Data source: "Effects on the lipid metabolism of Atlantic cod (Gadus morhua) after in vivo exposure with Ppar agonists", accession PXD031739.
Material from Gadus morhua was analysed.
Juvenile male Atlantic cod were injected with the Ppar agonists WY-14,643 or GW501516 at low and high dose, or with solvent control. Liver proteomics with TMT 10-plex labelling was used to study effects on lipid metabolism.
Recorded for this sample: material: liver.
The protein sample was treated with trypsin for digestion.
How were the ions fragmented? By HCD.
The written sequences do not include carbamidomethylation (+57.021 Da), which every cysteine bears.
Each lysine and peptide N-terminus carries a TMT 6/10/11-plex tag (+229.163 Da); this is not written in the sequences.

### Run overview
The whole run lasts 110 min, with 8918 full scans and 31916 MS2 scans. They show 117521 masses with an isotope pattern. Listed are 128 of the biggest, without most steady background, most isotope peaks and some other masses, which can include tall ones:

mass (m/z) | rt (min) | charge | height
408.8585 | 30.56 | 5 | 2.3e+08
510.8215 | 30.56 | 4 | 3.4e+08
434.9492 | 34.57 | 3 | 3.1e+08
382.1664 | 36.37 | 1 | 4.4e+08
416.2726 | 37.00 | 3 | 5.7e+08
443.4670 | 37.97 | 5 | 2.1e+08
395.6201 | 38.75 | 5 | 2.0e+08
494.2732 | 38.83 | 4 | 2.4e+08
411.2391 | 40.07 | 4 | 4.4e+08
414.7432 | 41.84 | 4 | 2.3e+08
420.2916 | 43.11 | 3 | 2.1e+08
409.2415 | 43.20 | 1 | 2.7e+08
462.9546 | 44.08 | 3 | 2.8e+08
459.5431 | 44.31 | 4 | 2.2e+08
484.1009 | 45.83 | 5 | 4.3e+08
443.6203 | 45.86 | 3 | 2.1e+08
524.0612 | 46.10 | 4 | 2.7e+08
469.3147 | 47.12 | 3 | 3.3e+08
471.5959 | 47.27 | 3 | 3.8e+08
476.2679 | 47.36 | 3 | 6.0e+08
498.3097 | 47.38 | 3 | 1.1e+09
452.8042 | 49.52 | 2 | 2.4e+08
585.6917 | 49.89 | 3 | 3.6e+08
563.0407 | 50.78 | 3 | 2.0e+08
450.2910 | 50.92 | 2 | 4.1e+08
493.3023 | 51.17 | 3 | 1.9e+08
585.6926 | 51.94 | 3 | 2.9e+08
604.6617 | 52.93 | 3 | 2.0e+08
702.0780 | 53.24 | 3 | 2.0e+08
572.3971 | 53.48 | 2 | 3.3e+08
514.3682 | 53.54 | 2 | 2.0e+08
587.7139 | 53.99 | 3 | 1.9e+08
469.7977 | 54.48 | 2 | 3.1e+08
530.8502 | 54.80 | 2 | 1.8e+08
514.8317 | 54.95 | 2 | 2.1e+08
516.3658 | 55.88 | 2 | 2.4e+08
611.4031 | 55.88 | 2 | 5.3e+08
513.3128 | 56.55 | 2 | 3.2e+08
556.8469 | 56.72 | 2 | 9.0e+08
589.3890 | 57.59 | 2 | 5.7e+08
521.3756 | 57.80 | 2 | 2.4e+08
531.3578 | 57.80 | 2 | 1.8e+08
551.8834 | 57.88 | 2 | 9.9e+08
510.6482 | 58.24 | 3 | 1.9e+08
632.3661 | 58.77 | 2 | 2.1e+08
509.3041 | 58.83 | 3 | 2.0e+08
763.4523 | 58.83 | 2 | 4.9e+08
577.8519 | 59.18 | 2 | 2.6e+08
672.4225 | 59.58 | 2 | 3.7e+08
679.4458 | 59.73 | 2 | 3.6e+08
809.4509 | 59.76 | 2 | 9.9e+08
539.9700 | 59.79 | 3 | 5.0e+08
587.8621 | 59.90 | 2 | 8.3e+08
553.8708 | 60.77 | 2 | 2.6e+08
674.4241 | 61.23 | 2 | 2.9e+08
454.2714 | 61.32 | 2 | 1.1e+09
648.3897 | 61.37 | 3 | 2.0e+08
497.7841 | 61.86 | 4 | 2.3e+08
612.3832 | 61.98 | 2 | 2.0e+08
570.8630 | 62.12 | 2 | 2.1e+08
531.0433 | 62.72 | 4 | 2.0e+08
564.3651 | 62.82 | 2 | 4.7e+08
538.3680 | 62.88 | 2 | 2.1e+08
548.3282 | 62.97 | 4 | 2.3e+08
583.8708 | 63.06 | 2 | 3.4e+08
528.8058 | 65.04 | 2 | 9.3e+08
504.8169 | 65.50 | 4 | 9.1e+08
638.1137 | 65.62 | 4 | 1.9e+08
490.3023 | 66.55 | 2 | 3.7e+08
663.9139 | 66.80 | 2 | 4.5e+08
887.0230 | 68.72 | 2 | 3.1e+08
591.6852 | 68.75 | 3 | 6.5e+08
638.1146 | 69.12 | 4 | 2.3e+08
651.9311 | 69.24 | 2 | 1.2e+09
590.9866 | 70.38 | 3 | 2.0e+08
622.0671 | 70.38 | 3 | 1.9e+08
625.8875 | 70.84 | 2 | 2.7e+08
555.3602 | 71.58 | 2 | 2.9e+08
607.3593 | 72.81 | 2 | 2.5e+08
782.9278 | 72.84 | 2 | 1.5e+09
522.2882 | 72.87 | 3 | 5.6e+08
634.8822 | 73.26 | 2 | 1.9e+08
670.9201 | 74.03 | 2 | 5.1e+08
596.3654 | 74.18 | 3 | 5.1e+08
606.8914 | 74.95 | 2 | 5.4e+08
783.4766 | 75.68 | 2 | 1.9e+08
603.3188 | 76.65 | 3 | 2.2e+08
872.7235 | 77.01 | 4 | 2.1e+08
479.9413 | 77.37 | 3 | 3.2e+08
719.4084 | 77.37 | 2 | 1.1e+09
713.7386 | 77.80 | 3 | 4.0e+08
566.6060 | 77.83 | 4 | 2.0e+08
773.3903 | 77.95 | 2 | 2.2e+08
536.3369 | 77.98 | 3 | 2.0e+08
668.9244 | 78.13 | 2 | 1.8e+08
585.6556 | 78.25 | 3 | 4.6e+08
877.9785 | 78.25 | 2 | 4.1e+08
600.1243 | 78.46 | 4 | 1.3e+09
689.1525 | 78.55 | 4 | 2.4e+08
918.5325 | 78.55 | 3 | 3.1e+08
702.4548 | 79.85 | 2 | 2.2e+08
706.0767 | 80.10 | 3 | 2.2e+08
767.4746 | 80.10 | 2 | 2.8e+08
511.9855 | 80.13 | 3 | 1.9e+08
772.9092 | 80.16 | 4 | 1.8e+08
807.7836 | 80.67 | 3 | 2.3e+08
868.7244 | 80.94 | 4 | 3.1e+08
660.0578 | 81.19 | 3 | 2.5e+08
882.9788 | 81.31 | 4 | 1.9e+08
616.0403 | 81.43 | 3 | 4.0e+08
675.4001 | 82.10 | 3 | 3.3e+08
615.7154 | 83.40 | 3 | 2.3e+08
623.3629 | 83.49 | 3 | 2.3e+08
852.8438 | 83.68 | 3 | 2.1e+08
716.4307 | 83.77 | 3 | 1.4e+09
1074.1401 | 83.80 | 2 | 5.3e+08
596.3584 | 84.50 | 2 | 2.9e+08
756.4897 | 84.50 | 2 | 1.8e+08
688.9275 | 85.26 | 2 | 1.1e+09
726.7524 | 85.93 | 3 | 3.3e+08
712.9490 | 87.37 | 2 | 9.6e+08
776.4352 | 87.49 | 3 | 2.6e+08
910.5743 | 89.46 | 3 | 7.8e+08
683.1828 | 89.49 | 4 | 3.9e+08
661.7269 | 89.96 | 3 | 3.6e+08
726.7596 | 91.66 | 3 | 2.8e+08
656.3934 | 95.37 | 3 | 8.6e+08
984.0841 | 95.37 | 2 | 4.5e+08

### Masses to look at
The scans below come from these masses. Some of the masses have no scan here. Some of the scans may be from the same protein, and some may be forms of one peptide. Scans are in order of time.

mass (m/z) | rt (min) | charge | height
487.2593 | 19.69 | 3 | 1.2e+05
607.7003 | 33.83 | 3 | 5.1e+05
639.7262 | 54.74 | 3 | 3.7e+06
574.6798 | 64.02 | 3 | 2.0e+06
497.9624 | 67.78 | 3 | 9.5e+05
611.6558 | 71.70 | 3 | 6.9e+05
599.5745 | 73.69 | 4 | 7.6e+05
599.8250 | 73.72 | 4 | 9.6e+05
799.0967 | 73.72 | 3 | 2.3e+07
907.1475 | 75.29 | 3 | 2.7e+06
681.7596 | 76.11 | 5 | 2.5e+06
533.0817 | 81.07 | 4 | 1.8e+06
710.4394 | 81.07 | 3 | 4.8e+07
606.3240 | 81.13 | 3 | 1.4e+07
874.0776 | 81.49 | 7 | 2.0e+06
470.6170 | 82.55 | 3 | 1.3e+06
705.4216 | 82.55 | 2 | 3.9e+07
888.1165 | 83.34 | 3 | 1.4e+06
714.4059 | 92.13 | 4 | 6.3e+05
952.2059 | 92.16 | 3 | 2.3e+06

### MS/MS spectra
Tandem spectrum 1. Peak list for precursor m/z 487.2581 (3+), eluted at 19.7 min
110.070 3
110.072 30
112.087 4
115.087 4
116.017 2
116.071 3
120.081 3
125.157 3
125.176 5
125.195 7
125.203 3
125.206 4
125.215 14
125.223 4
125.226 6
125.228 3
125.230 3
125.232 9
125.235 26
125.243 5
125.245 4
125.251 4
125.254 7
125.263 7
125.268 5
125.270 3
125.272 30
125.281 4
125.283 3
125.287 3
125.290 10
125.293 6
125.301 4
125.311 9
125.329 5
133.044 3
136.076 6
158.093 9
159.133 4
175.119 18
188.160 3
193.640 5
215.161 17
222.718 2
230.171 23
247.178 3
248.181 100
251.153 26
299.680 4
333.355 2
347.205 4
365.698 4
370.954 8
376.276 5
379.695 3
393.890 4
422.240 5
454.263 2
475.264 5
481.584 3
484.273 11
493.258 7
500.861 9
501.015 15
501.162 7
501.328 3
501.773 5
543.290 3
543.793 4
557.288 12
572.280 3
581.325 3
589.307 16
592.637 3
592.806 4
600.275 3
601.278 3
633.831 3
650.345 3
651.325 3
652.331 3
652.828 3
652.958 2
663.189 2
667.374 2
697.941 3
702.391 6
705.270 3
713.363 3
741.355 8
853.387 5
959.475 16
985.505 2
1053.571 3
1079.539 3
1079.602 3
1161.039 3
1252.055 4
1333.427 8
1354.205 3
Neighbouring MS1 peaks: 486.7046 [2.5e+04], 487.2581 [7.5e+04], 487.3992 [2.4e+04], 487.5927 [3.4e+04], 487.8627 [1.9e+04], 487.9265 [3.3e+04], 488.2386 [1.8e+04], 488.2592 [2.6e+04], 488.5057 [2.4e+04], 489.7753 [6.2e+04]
What each peak is:
112.087  immonium R-NH3
133.044  immonium C(cam)
158.093  y1-NH3
175.119  y1
193.640  b1 2+
230.171  whole tag
251.153  b2 2+
299.680  b3 2+
347.205  y3
379.695  b4 2+
475.264  y4
481.584  p-NH3 3+
484.273  b2-NH3
493.258  b6 2+
557.288  b7 2+
572.280  y5-NH3
581.325  b3-NH3
589.307  y5
592.806  b8 2+
702.391  y6
741.355  b4-NH3
959.475  y8
985.505  b6
Peptide call: RDPCINQATR (prob. 99%)
Protein: C3/C5 convertase (LOC115546677, A0A8C4YX50)

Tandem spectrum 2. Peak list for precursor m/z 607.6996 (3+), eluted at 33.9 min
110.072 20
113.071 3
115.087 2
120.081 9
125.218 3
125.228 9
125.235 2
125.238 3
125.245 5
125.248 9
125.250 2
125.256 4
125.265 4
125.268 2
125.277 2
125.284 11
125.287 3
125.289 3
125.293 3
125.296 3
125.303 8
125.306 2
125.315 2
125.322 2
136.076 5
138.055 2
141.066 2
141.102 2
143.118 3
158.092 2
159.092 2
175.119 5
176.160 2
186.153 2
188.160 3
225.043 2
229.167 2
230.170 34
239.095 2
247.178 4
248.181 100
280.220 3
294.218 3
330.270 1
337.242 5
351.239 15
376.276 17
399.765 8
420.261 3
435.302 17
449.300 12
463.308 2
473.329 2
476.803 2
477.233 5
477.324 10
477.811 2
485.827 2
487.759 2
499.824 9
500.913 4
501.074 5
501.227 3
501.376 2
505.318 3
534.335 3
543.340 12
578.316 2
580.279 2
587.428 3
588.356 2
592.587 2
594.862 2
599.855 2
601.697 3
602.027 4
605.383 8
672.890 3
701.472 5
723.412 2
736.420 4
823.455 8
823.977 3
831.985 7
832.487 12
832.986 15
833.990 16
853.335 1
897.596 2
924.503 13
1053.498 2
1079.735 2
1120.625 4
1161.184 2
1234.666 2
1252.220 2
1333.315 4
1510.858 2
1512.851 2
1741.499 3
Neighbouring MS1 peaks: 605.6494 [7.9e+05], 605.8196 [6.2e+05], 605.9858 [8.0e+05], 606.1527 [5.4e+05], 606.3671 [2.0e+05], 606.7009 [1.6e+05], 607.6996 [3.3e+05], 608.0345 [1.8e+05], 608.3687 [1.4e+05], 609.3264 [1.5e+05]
What each peak is:
230.170  whole tag
294.218  b1 2+
351.239  b2 2+
376.276  y1
399.765  b3 2+
449.300  b4 2+
477.324  y2
499.824  b5 2+
534.335  b6-H2O 2+
543.340  b6 2+
587.428  b1
588.356  y3-NH3
599.855  b7-H2O 2+
601.697  p-H2O 3+
602.027  p-NH3 3+
605.383  y3
672.890  b8 2+
701.472  b2
723.412  b9 2+
736.420  y4
823.455  y5
897.596  b4
924.503  y6
1120.625  y8
1234.666  y9
Peptide call: KNPVTSMQTK (prob. 99%)
Protein: 5'-AMP-activated protein kinase catalytic subunit alpha-1 (prkaa1, A0A8C5D0C6)

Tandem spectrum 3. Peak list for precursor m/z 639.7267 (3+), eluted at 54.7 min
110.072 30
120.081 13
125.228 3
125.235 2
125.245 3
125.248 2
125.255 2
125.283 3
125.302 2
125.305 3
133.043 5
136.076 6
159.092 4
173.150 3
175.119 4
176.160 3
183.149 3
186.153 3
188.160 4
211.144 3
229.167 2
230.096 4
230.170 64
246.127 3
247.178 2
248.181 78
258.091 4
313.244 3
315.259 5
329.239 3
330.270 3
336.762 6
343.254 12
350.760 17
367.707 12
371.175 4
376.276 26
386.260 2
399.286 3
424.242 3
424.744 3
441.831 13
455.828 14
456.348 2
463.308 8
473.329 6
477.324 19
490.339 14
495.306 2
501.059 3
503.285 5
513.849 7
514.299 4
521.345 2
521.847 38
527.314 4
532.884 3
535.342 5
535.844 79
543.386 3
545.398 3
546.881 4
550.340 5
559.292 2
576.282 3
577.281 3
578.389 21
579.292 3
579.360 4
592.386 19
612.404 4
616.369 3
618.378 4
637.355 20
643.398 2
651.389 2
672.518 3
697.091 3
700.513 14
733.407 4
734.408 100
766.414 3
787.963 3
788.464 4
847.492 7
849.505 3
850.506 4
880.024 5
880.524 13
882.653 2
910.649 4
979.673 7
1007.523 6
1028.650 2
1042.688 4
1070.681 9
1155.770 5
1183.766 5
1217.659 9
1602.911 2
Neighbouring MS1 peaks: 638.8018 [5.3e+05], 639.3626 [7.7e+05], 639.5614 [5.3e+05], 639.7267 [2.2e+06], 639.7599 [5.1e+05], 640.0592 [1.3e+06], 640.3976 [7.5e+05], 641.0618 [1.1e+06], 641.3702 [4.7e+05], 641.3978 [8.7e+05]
What each peak is:
133.043  immonium C(cam)
183.149  internal PI-CO
211.144  internal PI
230.096  internal PC-CO
230.170  whole tag
258.091  internal PC
315.259  a1
343.254  b1
350.760  b2 2+
367.707  y4 2+
371.175  internal PIC
376.276  y1
399.286  b3 2+
455.828  b4 2+
477.324  y2
535.844  b5 2+
592.386  b6 2+
637.355  y3
672.518  a2
700.513  b2
734.408  y4
787.963  y9 2+
788.464  y9 2+ isotope
847.492  y5
882.653  a4
910.649  b4
1007.523  y6
1042.688  a5
1070.681  b5
1155.770  a6
1183.766  b6
1217.659  y8
Peptide call: LKPICIPCTK (prob. 99%)
Protein: C3/C5 convertase (LOC115546677, A0A8C4YX50)

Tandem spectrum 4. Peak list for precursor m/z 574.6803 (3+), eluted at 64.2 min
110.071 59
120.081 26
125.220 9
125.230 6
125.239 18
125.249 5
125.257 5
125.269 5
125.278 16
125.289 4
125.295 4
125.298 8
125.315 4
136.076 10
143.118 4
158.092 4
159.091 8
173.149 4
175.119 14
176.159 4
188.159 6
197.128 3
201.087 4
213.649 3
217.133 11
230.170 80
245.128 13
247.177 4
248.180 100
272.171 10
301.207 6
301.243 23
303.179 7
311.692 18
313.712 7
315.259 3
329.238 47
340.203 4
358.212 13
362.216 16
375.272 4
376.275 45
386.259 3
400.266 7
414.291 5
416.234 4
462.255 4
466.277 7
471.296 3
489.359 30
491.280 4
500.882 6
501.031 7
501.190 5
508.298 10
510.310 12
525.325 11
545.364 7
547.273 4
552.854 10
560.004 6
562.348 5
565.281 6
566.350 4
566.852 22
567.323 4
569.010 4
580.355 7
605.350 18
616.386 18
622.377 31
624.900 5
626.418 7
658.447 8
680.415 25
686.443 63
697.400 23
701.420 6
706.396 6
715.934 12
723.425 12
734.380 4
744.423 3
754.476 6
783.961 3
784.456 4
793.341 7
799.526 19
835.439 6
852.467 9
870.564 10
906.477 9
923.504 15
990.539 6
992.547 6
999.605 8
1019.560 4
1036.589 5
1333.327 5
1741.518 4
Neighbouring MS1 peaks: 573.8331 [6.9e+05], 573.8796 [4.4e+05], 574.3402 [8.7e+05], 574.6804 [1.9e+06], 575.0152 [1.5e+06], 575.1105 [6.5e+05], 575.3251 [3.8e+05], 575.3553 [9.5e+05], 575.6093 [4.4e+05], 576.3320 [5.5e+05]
What each peak is:
120.081  immonium F
158.092  y1-NH3
175.119  y1
230.170  whole tag
272.171  y2
301.243  a1
303.179  y5-NH3 2+
311.692  y5 2+
329.238  b1
358.212  internal PFL
362.216  y6 2+
462.255  y8 2+
471.296  internal PFLL
508.298  y4-NH3
525.325  y4
545.364  a3
569.010  p-NH3 3+
605.350  y5-NH3
622.377  y5
658.447  a4
686.443  b4
697.400  y12 2+
706.396  y6-NH3
723.425  y6
799.526  b5
835.439  y7-NH3
852.467  y7
870.564  b6
906.477  y8-NH3
923.504  y8
999.605  b7
1019.560  y9-NH3
1036.589  y9
Peptide call: VPFLLAETPPRPR (prob. 99%)
Protein: 5'-AMP-activated protein kinase catalytic subunit alpha-1 (prkaa1, A0A8C5D0C6)

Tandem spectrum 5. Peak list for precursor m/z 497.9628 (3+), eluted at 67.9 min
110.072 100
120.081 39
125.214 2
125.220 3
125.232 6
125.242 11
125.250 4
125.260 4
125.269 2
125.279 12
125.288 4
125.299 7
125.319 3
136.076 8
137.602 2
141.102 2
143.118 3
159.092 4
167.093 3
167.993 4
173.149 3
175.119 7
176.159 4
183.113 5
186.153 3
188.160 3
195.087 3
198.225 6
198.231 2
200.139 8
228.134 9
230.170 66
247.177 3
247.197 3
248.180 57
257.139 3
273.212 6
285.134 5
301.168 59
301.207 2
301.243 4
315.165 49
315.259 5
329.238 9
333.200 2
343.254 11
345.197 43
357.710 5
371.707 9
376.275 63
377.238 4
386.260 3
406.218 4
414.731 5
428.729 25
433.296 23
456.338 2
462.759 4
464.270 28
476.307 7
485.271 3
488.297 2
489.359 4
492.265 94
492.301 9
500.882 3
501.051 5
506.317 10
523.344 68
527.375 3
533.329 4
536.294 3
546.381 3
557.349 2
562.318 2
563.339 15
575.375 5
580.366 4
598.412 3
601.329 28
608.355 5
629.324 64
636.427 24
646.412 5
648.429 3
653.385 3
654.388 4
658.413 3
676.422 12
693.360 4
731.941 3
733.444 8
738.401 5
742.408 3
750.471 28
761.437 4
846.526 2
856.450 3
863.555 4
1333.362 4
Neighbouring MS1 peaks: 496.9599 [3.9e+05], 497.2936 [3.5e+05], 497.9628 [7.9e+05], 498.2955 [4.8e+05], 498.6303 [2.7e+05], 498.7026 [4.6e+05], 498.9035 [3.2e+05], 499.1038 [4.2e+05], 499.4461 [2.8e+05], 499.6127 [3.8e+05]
What each peak is:
110.072  immonium H
120.081  immonium F
200.139  internal LN-CO
228.134  internal LN
230.170  whole tag
257.139  internal FH-CO
285.134  internal FH
315.165  b3 2+
345.197  b1
371.707  b4 2+
376.275  y1
428.729  b5 2+
464.270  a2
485.271  b6 2+
492.265  b2
492.301  y6-NH3 2+
506.317  y2-NH3
523.344  y2
601.329  a3
629.324  b3
636.427  y3
733.444  y4-NH3
742.408  b4
750.471  y4
846.526  y5-NH3
856.450  b5
863.555  y5
Peptide call: DFHLNLFK (prob. 99%)
Protein: C3/C5 convertase (LOC115546677, A0A8C4YX50)

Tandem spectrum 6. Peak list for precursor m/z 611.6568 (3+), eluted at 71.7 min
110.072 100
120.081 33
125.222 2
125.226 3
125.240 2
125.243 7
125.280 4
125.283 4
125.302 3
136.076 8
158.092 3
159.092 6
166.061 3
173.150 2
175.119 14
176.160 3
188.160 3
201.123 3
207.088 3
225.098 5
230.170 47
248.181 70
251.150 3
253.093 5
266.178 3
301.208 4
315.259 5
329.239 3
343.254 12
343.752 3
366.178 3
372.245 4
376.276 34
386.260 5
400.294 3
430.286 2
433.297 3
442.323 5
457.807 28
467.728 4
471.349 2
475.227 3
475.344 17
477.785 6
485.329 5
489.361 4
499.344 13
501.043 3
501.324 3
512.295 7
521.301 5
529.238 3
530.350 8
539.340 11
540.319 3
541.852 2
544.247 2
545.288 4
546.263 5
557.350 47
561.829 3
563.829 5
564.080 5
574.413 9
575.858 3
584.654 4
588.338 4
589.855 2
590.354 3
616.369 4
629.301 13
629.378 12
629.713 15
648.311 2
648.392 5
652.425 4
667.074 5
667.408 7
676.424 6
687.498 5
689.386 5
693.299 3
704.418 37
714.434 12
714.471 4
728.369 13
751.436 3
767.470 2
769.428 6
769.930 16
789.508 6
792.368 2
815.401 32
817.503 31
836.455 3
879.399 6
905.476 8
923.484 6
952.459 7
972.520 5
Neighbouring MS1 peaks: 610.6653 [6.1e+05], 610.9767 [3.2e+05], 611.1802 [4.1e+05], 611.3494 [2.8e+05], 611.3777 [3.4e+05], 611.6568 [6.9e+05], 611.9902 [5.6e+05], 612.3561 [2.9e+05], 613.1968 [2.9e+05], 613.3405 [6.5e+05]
What each peak is:
110.072  immonium H
120.081  immonium F
158.092  y1-NH3
175.119  y1
230.170  whole tag
315.259  a1
343.254  b1
442.323  b2
475.227  y4
477.785  b6 2+
512.295  b7-H2O 2+
521.301  b7 2+
529.238  y5-NH3
539.340  b3-H2O
546.263  y5
557.350  b3
561.829  b8-H2O 2+
629.301  y6-CH4SO
676.424  a4
693.299  y6
704.418  b4
728.369  y7-CH4SO
789.508  a5
792.368  y7
815.401  y8-CH4SO
817.503  b5
879.399  y8
952.459  y9-CH4SO
Peptide call: IVDFLHSVM[+15.9949]AQGDR (prob. 99%)
Protein: C3/C5 convertase (LOC115546677, A0A8C4YX50)

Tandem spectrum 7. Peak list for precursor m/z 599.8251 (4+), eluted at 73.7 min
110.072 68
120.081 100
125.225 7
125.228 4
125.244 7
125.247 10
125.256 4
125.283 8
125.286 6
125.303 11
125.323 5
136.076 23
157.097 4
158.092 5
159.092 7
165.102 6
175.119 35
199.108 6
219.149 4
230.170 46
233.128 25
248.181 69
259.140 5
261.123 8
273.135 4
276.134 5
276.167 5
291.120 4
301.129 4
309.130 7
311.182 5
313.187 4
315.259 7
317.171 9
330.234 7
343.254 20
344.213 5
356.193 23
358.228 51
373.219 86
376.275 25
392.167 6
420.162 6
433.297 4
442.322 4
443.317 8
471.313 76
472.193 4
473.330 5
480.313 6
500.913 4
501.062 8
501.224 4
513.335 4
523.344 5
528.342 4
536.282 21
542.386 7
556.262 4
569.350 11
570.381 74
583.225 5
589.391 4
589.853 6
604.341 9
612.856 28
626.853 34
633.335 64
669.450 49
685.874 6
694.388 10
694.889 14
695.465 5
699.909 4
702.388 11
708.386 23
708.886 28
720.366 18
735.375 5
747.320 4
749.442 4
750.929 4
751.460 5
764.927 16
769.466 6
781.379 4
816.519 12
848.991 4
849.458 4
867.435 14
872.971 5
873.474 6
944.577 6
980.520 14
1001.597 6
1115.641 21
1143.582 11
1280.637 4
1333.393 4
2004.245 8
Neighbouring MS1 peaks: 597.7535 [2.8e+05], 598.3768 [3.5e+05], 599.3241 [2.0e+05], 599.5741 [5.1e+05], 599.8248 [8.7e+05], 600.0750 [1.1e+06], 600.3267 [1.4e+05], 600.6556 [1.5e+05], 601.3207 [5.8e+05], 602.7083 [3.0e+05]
What each peak is:
110.072  immonium H
120.081  immonium F
136.076  immonium Y
158.092  y1-NH3
175.119  y1
199.108  internal PT
230.170  whole tag
233.128  internal PY-CO
259.140  y2-NH3
261.123  internal PY
273.135  internal HY-CO
276.134  internal FQ
276.167  y2
301.129  internal HY
309.130  internal GNH
317.171  y5 2+
330.234  a1
356.193  y3-NH3
358.228  b1
373.219  y3
443.317  a2
471.313  b2
472.193  internal GNHY
536.282  y4
542.386  a3
570.381  b3
626.853  b9 2+
633.335  y5
669.450  b4
708.386  b10 2+
708.886  b10 2+ isotope
720.366  y6
764.927  b11 2+
781.379  y13-H2O 2+
816.519  b5
867.435  y7
872.971  b13-H2O 2+
873.474  b13-H2O 2+ isotope
944.577  b6
980.520  y8
1001.597  b7
1115.641  b8
1143.582  y9
1280.637  y10
Peptide call: QLVVFQGNHYLFSPYPTR picked at isotope +1 (prob. 99%)
Protein: Dolichyl-diphosphooligosaccharide--protein glycosyltransferase subunit 1 (A0A8C5AK96)

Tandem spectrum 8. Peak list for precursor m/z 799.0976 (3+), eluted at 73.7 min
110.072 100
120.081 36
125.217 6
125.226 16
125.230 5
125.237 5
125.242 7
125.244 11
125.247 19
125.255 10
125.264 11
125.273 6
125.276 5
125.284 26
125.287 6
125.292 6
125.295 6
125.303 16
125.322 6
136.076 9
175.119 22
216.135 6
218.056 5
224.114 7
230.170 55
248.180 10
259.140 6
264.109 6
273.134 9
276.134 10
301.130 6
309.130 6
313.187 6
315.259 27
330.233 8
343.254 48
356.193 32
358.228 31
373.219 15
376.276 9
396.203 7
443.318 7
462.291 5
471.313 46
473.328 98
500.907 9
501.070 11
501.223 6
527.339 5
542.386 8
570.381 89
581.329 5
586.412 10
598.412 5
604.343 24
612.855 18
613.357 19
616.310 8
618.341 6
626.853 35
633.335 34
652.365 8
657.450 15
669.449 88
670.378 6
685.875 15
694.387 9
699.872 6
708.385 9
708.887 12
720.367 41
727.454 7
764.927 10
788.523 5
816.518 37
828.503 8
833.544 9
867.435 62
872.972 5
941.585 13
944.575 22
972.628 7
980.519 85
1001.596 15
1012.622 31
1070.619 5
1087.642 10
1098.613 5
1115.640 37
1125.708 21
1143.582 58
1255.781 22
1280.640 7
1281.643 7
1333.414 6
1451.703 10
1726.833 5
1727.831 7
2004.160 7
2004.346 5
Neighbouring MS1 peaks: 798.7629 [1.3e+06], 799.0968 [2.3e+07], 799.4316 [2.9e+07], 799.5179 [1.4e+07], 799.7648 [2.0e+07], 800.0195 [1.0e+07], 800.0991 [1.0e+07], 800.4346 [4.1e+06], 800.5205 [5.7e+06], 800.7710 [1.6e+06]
What each peak is:
110.072  immonium H
120.081  immonium F
136.076  immonium Y
175.119  y1
230.170  whole tag
259.140  y2-NH3
273.134  internal HY-CO
276.134  internal FQ
301.130  internal HY
309.130  internal GNH
330.233  a1
356.193  y3-NH3
358.228  b1
373.219  y3
443.318  a2
471.313  b2
542.386  a3
570.381  b3
616.310  y5-NH3
618.341  b9-NH3 2+
626.853  b9 2+
633.335  y5
669.449  b4
699.872  b10-NH3 2+
708.385  b10 2+
708.887  b10 2+ isotope
720.367  y6
764.927  b11 2+
788.523  a5
816.518  b5
867.435  y7
872.972  b13-H2O 2+
944.575  b6
980.519  y8
1001.596  b7
1087.642  a8
1098.613  b8-NH3
1115.640  b8
1143.582  y9
1280.640  y10
1281.643  y10 isotope
1451.703  y12
1726.833  y14
1727.831  y14 isotope
Peptide call: QLVVFQGNHYLFSPYPTR (prob. 99%)
Protein: Dolichyl-diphosphooligosaccharide--protein glycosyltransferase subunit 1 (A0A8C5AK96)
Looks chimeric with: LPSVTTIAIPK, 2+, precursor 799.52. Ions: y1 376.276, y2 473.328, b3 527.339, y3 586.412, y4 657.450, b5 727.454, b6 828.503, b7 941.585, y7 972.628, b8 1012.622, b9 1125.708, y10 1255.781

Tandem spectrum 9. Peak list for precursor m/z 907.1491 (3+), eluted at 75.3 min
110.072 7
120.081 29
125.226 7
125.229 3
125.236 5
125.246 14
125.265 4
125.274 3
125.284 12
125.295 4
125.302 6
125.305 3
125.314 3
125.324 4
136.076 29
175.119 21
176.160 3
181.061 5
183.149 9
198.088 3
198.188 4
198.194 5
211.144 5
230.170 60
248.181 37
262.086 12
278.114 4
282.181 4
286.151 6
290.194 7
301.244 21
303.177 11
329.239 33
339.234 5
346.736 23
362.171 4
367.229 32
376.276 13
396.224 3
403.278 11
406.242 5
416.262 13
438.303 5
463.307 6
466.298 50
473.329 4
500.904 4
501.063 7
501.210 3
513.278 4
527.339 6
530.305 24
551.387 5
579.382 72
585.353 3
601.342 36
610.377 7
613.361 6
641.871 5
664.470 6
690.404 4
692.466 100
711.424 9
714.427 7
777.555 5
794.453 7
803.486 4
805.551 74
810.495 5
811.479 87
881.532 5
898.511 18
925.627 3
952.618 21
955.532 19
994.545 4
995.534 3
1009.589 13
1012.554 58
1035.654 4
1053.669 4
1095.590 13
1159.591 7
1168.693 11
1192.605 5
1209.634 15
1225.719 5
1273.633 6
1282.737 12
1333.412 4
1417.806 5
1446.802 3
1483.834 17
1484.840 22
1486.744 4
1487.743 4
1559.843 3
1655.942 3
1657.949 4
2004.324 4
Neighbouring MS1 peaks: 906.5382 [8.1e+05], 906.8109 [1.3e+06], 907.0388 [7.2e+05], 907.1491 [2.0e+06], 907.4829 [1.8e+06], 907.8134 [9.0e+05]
What each peak is:
110.072  immonium H
120.081  immonium F
136.076  immonium Y
175.119  y1
230.170  whole tag
278.114  internal GGY
282.181  internal PLA
286.151  y2-NH3
303.177  y2
339.234  a1
367.229  b1
396.224  internal PLAN
406.242  y7 2+
416.262  y3
513.278  y4-NH3
530.305  y4
601.342  y5
714.427  y6
794.453  y7-NH3
811.479  y7
898.511  y8
955.532  y9
994.545  y10-H2O
995.534  y10-NH3
1012.554  y10
Peptide call: HIILIFTDGGYN[+0.9840]MGGSPLANLQR picked at isotope +2 (prob. 80%) or HIILIFTDGGYNMGGSPLANLQR picked at isotope +3 (prob. 10%)
Protein: C3/C5 convertase (LOC115546677, A0A8C4YX50)

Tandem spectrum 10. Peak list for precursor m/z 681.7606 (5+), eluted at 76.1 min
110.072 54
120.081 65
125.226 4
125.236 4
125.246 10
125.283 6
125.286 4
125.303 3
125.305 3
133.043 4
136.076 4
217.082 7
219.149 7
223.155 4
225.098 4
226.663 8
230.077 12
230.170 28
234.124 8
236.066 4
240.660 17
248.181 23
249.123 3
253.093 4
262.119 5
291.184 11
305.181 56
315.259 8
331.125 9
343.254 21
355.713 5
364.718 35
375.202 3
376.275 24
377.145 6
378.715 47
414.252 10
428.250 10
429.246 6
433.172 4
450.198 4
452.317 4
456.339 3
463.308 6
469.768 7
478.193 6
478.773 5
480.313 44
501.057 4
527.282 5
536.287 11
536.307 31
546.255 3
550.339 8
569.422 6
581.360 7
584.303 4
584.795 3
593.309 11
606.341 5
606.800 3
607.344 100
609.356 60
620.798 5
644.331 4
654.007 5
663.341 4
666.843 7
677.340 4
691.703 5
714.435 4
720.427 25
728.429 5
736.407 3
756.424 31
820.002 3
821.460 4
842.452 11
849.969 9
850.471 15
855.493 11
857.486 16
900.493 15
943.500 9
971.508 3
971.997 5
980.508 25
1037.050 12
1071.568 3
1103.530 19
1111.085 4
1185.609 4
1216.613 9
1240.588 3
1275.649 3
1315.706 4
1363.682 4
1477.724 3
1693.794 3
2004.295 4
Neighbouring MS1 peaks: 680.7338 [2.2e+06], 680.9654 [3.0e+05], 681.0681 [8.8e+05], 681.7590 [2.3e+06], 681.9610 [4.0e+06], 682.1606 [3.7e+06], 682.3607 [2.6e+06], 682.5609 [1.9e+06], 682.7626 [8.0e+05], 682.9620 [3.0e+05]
What each peak is:
110.072  immonium H
120.081  immonium F
133.043  immonium C(cam)
217.082  internal TD
225.098  internal DH-CO
230.077  internal DN
230.170  whole tag
234.124  internal NF-CO
240.660  b2 2+
253.093  internal DH
262.119  internal NF
305.181  b3 2+
315.259  a1
331.125  internal TDN
343.254  b1
375.202  internal NFL
376.275  y1
377.145  internal DNF
378.715  b4 2+
428.250  b5 2+
429.246  y5 2+
452.317  a2
469.768  b6-H2O 2+
478.193  internal TDNF
478.773  b6 2+
480.313  b2
527.282  b7-H2O 2+
536.287  b7 2+
536.307  y2
581.360  a3
584.303  b8-H2O 2+
584.795  b8-NH3 2+
593.309  b8 2+
607.344  y3
609.356  b3
654.007  y15 3+
666.843  b9 2+
691.703  y16 3+
720.427  y4
728.429  a4
736.407  y10 2+
756.424  b4
821.460  y12 2+
849.969  y13 2+
850.471  y13 2+ isotope
855.493  b5
857.486  y5
900.493  y14 2+
971.508  y15-H2O 2+
971.997  y15-NH3 2+
980.508  y15 2+
1037.050  y16 2+
1071.568  b7
1185.609  b8
1216.613  y19-NH3 2+
1275.649  y20 2+
1315.706  y9
Peptide call: IHEFVTDNFLCTGGIRPFVDHIACK (prob. 98%)
Protein: C3/C5 convertase (LOC115546677, A0A8C4YX50)

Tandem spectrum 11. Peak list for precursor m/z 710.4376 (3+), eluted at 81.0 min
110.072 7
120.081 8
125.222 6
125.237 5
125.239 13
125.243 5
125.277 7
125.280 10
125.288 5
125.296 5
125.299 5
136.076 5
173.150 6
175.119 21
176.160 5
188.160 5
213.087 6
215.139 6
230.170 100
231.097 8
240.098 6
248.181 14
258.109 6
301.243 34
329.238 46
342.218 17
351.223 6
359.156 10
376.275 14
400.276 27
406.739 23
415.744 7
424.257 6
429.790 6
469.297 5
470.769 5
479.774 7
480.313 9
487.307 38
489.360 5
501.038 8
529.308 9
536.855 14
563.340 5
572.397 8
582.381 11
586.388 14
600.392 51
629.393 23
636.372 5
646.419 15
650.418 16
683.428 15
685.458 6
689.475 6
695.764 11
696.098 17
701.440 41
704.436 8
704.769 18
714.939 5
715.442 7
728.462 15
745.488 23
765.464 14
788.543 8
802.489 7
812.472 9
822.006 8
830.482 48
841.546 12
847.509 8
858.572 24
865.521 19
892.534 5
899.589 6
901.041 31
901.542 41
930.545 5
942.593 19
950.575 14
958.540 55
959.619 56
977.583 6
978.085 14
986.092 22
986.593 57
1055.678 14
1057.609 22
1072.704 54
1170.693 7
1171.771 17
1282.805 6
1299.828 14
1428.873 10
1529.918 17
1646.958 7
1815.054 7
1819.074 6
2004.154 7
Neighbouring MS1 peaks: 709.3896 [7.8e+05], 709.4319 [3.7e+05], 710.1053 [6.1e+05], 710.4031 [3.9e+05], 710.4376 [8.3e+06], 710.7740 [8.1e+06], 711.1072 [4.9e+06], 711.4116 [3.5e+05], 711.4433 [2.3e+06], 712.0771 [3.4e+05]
What each peak is:
175.119  y1
213.087  internal TE-H2O
215.139  internal IT
230.170  whole tag
231.097  internal TE
240.098  internal EQ-H2O
258.109  internal EQ
301.243  a1
329.238  b1
359.156  internal TEQ
400.276  b2
429.790  y5 2+
469.297  b3-H2O
480.313  y6 2+
487.307  b3
536.855  y7 2+
572.397  a4
582.381  b4-H2O
586.388  y8 2+
600.392  b4
629.393  y3-NH3
646.419  y3
650.418  y9 2+
683.428  b5-H2O
701.440  b5
704.436  p-H2O 3+
704.769  p-NH3 3+
714.939  y10 2+
715.442  y10 2+ isotope
728.462  y4-NH3
745.488  y4
765.464  y11 2+
802.489  a6
812.472  b6-H2O
822.006  y12 2+
830.482  b6
841.546  y5-NH3
858.572  y5
865.521  y13 2+
892.534  y14-NH3 2+
901.041  y14 2+
901.542  y14 2+ isotope
930.545  a7
942.593  y6-NH3
958.540  b7
959.619  y6
1055.678  y7-NH3
1057.609  b8
1072.704  y7
1170.693  b9
1171.771  y8
1282.805  y9-NH3
1299.828  y9
1428.873  y10
1529.918  y11
Peptide call: VASITEQVLTLVNKR (prob. 99%)
Protein: Dolichyl-diphosphooligosaccharide--protein glycosyltransferase subunit 1 (A0A8C5AK96)

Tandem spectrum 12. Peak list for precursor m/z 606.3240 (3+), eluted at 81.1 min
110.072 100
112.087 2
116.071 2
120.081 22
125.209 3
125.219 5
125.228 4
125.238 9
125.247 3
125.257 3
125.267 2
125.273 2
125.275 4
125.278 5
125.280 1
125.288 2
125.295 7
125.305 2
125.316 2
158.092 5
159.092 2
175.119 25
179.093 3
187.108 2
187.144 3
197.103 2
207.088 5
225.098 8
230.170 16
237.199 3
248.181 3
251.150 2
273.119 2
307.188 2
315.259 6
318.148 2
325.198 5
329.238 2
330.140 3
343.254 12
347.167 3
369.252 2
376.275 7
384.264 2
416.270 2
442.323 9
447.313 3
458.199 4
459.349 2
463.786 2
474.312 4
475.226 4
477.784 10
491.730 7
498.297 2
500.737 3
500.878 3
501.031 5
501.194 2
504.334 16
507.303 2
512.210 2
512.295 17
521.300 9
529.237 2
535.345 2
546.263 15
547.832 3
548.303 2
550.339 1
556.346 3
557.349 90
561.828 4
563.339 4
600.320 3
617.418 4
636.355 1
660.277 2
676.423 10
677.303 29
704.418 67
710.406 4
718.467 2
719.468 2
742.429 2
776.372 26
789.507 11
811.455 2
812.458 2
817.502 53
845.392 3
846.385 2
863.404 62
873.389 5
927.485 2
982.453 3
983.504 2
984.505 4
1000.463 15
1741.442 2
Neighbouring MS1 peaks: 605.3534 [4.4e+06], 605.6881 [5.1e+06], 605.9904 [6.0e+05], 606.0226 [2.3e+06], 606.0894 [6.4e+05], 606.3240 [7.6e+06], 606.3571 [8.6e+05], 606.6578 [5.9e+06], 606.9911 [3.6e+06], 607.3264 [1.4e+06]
Against scan 6, this peptide measures about 16.00 Da lighter. Recurring here: scan 6's b3, b4, b5, b6 2+, b7 2+, y1, y4 and y5. Shifted by that mass: scan 6's y6 to 677.303, y7 to 776.372, y8 to 863.404.
What each peak is:
110.072  immonium H
112.087  immonium R-NH3
120.081  immonium F
158.092  y1-NH3
175.119  y1
187.108  internal SV
197.103  internal HS-CO
207.088  internal HS-H2O
225.098  internal HS
230.170  whole tag
251.150  internal LH
273.119  y2-NH3
315.259  a1
318.148  internal SVM
330.140  y3-NH3
343.254  b1
347.167  y3
442.323  b2
458.199  y4-NH3
475.226  y4
477.784  b6 2+
491.730  y9-H2O 2+
500.737  y9 2+
512.295  b7-H2O 2+
521.300  b7 2+
529.237  y5-NH3
546.263  y5
557.349  b3
561.828  b8-H2O 2+
600.320  p-H2O 3+
636.355  b9 2+
660.277  y6-NH3
676.423  a4
677.303  y6
704.418  b4
776.372  y7
789.507  a5
817.502  b5
845.392  y8-H2O
846.385  y8-NH3
863.404  y8
982.453  y9-H2O
1000.463  y9
Peptide call: IVDFLHSVMAQGDR (prob. 99%)
Protein: C3/C5 convertase (LOC115546677, A0A8C4YX50)

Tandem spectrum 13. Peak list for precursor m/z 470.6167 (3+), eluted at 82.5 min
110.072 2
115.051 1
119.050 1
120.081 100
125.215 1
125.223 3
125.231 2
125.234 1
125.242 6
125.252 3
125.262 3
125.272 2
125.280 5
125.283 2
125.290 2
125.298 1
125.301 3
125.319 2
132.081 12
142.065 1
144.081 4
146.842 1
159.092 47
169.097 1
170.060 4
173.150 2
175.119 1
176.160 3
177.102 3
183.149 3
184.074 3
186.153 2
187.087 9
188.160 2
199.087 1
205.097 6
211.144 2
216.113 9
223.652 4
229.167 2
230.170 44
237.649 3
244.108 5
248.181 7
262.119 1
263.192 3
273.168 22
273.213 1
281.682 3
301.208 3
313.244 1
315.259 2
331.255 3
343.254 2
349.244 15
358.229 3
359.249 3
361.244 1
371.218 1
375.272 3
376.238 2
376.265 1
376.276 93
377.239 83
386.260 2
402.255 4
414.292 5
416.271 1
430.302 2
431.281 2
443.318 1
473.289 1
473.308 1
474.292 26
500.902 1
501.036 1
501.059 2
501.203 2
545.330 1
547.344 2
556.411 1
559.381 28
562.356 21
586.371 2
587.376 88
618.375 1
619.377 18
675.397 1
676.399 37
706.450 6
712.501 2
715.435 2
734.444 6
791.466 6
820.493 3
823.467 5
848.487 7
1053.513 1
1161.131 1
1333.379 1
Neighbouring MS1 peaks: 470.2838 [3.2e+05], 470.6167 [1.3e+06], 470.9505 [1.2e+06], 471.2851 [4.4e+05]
What each peak is:
115.051  internal GG
120.081  immonium F
159.092  immonium W
177.102  internal FG-CO
183.149  internal PL-CO
205.097  internal FG
211.144  internal PL
216.113  internal GW-CO
230.170  whole tag
244.108  internal GW
262.119  internal FGG
273.168  y2-NH3 2+
281.682  y2 2+
349.244  a1
359.249  y1-NH3
376.276  y1
377.239  b1
474.292  b2
545.330  y2-NH3
559.381  a3
562.356  y2
587.376  b3
619.377  y3
676.399  y4
706.450  a4
734.444  b4
791.466  b5
820.493  a6
823.467  y5
848.487  b6
Peptide call: FPLFGGWK (prob. 99%)
Protein: Dolichyl-diphosphooligosaccharide--protein glycosyltransferase subunit 1 (A0A8C5AK96)

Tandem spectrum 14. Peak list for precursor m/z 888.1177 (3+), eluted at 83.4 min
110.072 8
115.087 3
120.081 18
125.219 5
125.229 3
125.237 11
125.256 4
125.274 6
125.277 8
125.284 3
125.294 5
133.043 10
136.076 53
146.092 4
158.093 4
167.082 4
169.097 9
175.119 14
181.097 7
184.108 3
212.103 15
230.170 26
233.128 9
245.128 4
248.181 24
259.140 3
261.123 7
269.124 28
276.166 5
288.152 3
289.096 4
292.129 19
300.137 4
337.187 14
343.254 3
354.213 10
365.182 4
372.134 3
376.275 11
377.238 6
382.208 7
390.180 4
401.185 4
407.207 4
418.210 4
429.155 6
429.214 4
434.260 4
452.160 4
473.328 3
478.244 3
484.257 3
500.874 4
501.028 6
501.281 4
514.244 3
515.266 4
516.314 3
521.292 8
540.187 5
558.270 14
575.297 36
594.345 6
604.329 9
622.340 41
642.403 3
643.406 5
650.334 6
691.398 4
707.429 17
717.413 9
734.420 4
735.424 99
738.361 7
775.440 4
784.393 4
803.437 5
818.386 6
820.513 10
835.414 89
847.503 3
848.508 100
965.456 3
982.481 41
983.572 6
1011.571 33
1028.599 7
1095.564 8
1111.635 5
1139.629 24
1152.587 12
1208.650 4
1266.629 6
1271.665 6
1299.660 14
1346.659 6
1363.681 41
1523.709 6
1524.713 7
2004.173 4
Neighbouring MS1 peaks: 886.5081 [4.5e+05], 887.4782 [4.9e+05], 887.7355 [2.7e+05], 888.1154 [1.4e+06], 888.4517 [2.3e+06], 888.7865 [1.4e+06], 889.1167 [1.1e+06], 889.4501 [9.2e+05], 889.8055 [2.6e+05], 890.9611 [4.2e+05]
What each peak is:
120.081  immonium F
133.043  immonium C(cam)
136.076  immonium Y
158.093  y1-NH3
169.097  internal PA
175.119  y1
184.108  internal PN-CO
212.103  internal PN
230.170  whole tag
233.128  internal PY-CO
245.128  internal FP
259.140  y2-NH3
261.123  internal PY
269.124  internal PNG
276.166  y2
288.152  y5 2+
289.096  internal QC
292.129  internal YQ
300.137  internal PAM
372.134  internal CPN
377.238  b1
382.208  internal PNGL
390.180  y3-NH3
401.185  internal PAMT
407.207  y3
418.210  y7 2+
429.155  internal CPNG
429.214  internal PYPA
434.260  b2
452.160  internal YQC
478.244  y4
521.292  b3
558.270  y5-NH3
575.297  y5
594.345  a4
604.329  b4-H2O
622.340  b4
707.429  a5
717.413  b5-H2O
735.424  b5
738.361  y6
818.386  y7-NH3
820.513  a6
835.414  y7
848.508  b6
965.456  y8-NH3
982.481  y8
983.572  a7
1011.571  b7
1095.564  y9
1111.635  a8
1139.629  b8
1152.587  y10
1266.629  y11
1271.665  a9
1299.660  b9
1346.659  y12-NH3
1363.681  y12
1523.709  y13
1524.713  y13 isotope
Peptide call: FGSTLIYQCPNGLFPYPAMTR (prob. 99%)
Protein: C3/C5 convertase (LOC115546677, A0A8C4YX50)

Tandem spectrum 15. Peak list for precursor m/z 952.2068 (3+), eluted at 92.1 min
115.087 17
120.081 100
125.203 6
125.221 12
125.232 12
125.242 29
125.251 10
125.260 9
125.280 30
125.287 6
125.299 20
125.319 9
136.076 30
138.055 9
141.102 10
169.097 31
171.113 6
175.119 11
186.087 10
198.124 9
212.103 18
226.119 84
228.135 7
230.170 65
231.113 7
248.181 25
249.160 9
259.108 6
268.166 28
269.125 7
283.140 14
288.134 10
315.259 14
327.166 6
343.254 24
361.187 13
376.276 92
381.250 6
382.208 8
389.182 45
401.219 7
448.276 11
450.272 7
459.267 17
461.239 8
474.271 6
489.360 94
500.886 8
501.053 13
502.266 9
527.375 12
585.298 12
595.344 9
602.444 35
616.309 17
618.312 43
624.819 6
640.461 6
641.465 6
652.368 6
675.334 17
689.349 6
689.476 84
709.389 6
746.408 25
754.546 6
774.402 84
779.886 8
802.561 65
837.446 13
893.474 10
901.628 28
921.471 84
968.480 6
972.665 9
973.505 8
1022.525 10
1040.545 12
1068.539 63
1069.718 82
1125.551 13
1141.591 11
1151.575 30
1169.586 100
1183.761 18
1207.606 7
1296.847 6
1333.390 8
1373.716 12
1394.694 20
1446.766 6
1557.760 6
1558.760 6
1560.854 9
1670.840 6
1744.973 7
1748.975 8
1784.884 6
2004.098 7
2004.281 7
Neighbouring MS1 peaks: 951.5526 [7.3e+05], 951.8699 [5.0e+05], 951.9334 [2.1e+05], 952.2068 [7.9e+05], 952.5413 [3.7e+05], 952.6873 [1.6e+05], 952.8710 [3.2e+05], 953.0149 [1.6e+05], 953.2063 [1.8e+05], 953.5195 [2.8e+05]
What each peak is:
120.081  immonium F
136.076  immonium Y
141.102  internal PA-CO
169.097  internal PA
171.113  internal AV
198.124  internal PQ-CO
212.103  internal NP
226.119  internal PQ
228.135  internal LN
230.170  whole tag
268.166  internal PAV
283.140  internal NPA
315.259  a1
327.166  internal TPQ
343.254  b1
376.276  y1
381.250  internal PAVI
382.208  internal NPAV
389.182  internal PQY
489.360  y2
502.266  internal PQYL
602.444  y3
616.309  internal PQYLN
618.312  b3
675.334  b4
689.476  y4
746.408  a5
774.402  b5
802.561  y5
893.474  a6
901.628  y6
921.471  b6
972.665  y7
1040.545  a7
1068.539  b7
1069.718  y8
1141.591  a8
1151.575  b8-H2O
1169.586  b8
1183.761  y9
1296.847  y10
1394.694  b10
1557.760  b11
1558.760  b11 isotope
1670.840  b12
1784.884  b13
Peptide call: ICDGVFFTPQYLNPAVISLLK picked at isotope +1 (prob. 99%)
Protein: 5'-AMP-activated protein kinase catalytic subunit alpha-1 (prkaa1, A0A8C5D0C6)

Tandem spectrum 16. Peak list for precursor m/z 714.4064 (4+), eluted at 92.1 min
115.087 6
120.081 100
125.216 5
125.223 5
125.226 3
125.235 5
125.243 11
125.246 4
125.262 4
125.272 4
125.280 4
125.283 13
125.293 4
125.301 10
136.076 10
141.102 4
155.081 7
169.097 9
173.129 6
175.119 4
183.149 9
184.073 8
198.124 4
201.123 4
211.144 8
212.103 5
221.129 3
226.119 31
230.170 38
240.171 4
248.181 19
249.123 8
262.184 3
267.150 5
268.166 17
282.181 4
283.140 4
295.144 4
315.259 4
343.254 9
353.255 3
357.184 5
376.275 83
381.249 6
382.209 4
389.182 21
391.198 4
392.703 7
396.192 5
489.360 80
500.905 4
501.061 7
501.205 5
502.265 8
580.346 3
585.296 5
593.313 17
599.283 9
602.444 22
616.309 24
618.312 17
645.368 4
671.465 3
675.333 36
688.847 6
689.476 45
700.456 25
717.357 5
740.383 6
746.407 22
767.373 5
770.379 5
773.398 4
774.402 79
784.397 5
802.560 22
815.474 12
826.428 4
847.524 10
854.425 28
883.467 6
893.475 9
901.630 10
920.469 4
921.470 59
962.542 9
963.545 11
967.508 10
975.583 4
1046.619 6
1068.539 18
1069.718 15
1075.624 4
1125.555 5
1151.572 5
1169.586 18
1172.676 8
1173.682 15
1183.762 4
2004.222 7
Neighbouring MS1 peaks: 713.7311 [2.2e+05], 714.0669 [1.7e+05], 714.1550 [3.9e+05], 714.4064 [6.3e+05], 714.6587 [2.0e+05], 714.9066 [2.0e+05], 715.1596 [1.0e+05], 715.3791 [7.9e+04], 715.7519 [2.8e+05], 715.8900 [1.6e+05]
What each peak is:
120.081  immonium F
136.076  immonium Y
141.102  internal PA-CO
169.097  internal PA
173.129  internal IS-CO
198.124  internal PQ-CO
201.123  internal IS
212.103  internal NP
221.129  internal FT-CO
226.119  internal PQ
230.170  whole tag
249.123  internal FT
267.150  internal FF-CO
268.166  internal PAV
283.140  internal NPA
295.144  internal FF
315.259  a1
343.254  b1
376.275  y1
381.249  internal PAVI
382.209  internal NPAV
389.182  internal PQY
391.198  internal YLN
396.192  internal FFT
489.360  y2
502.265  internal PQYL
602.444  y3
616.309  internal PQYLN
618.312  b3
671.465  y4-H2O
675.333  b4
689.476  y4
746.407  a5
774.402  b5
802.560  y5
893.475  a6
901.630  y6
921.470  b6
1068.539  b7
1069.718  y8
1151.572  b8-H2O
1169.586  b8
1183.762  y9
Peptide call: ICDGVFFTPQYLNPAVISLLK picked at isotope +1 (prob. 98%)
Protein: 5'-AMP-activated protein kinase catalytic subunit alpha-1 (prkaa1, A0A8C5D0C6)

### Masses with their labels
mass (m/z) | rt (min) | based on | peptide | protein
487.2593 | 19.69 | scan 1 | RDPCINQATR | C3/C5 convertase (A0A8C4YX50)
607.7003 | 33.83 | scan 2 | KNPVTSMQTK | prkaa1
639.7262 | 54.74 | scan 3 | LKPICIPCTK | C3/C5 convertase (A0A8C4YX50)
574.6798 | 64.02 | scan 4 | VPFLLAETPPRPR | prkaa1
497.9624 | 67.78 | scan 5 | DFHLNLFK | C3/C5 convertase (A0A8C4YX50)
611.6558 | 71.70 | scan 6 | IVDFLHSVM[+15.9949]AQGDR | C3/C5 convertase (A0A8C4YX50)
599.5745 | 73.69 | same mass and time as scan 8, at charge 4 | QLVVFQGNHYLFSPYPTR | Dolichyl-diphosphooligosaccharide--protein glycosyltransferase subunit 1 (A0A8C5AK96)
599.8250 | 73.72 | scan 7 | QLVVFQGNHYLFSPYPTR picked at isotope +1 | Dolichyl-diphosphooligosaccharide--protein glycosyltransferase subunit 1 (A0A8C5AK96)
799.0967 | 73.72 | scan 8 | QLVVFQGNHYLFSPYPTR | Dolichyl-diphosphooligosaccharide--protein glycosyltransferase subunit 1 (A0A8C5AK96)
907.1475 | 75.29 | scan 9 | HIILIFTDGGYN[+0.9840]MGGSPLANLQR picked at isotope +2 (uncertain) | C3/C5 convertase (A0A8C4YX50)
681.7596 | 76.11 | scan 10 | IHEFVTDNFLCTGGIRPFVDHIACK | C3/C5 convertase (A0A8C4YX50)
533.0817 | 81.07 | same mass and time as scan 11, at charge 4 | VASITEQVLTLVNKR | Dolichyl-diphosphooligosaccharide--protein glycosyltransferase subunit 1 (A0A8C5AK96)
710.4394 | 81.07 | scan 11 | VASITEQVLTLVNKR | Dolichyl-diphosphooligosaccharide--protein glycosyltransferase subunit 1 (A0A8C5AK96)
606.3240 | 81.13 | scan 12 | IVDFLHSVMAQGDR | C3/C5 convertase (A0A8C4YX50)
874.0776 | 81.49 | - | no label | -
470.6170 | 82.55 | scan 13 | FPLFGGWK | Dolichyl-diphosphooligosaccharide--protein glycosyltransferase subunit 1 (A0A8C5AK96)
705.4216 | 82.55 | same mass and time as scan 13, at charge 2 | FPLFGGWK | Dolichyl-diphosphooligosaccharide--protein glycosyltransferase subunit 1 (A0A8C5AK96)
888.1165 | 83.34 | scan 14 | FGSTLIYQCPNGLFPYPAMTR | C3/C5 convertase (A0A8C4YX50)
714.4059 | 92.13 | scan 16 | ICDGVFFTPQYLNPAVISLLK picked at isotope +1 | prkaa1
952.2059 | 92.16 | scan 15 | ICDGVFFTPQYLNPAVISLLK picked at isotope +1 | prkaa1

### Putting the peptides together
- Scans 1, 3, 5, 6, 9, 10, 12 and 14: 7 peptides of C3/C5 convertase (LOC115546677, A0A8C4YX50). These scans cover residues 47-67, 369-391, 563-572, 623-632, 641-665 and 710-731 of its 744 residues.
- Scans 2, 4, 15 and 16: 3 peptides of 5'-AMP-activated protein kinase catalytic subunit alpha-1 (prkaa1, A0A8C5D0C6). These scans cover residues 228-248, 394-406 and 468-477 of its 606 residues.
- Scans 7, 8, 11 and 13: 3 peptides of Dolichyl-diphosphooligosaccharide--protein glycosyltransferase subunit 1 (A0A8C5AK96). These scans cover residues 147-164, 315-322 and 470-484 of its 602 residues.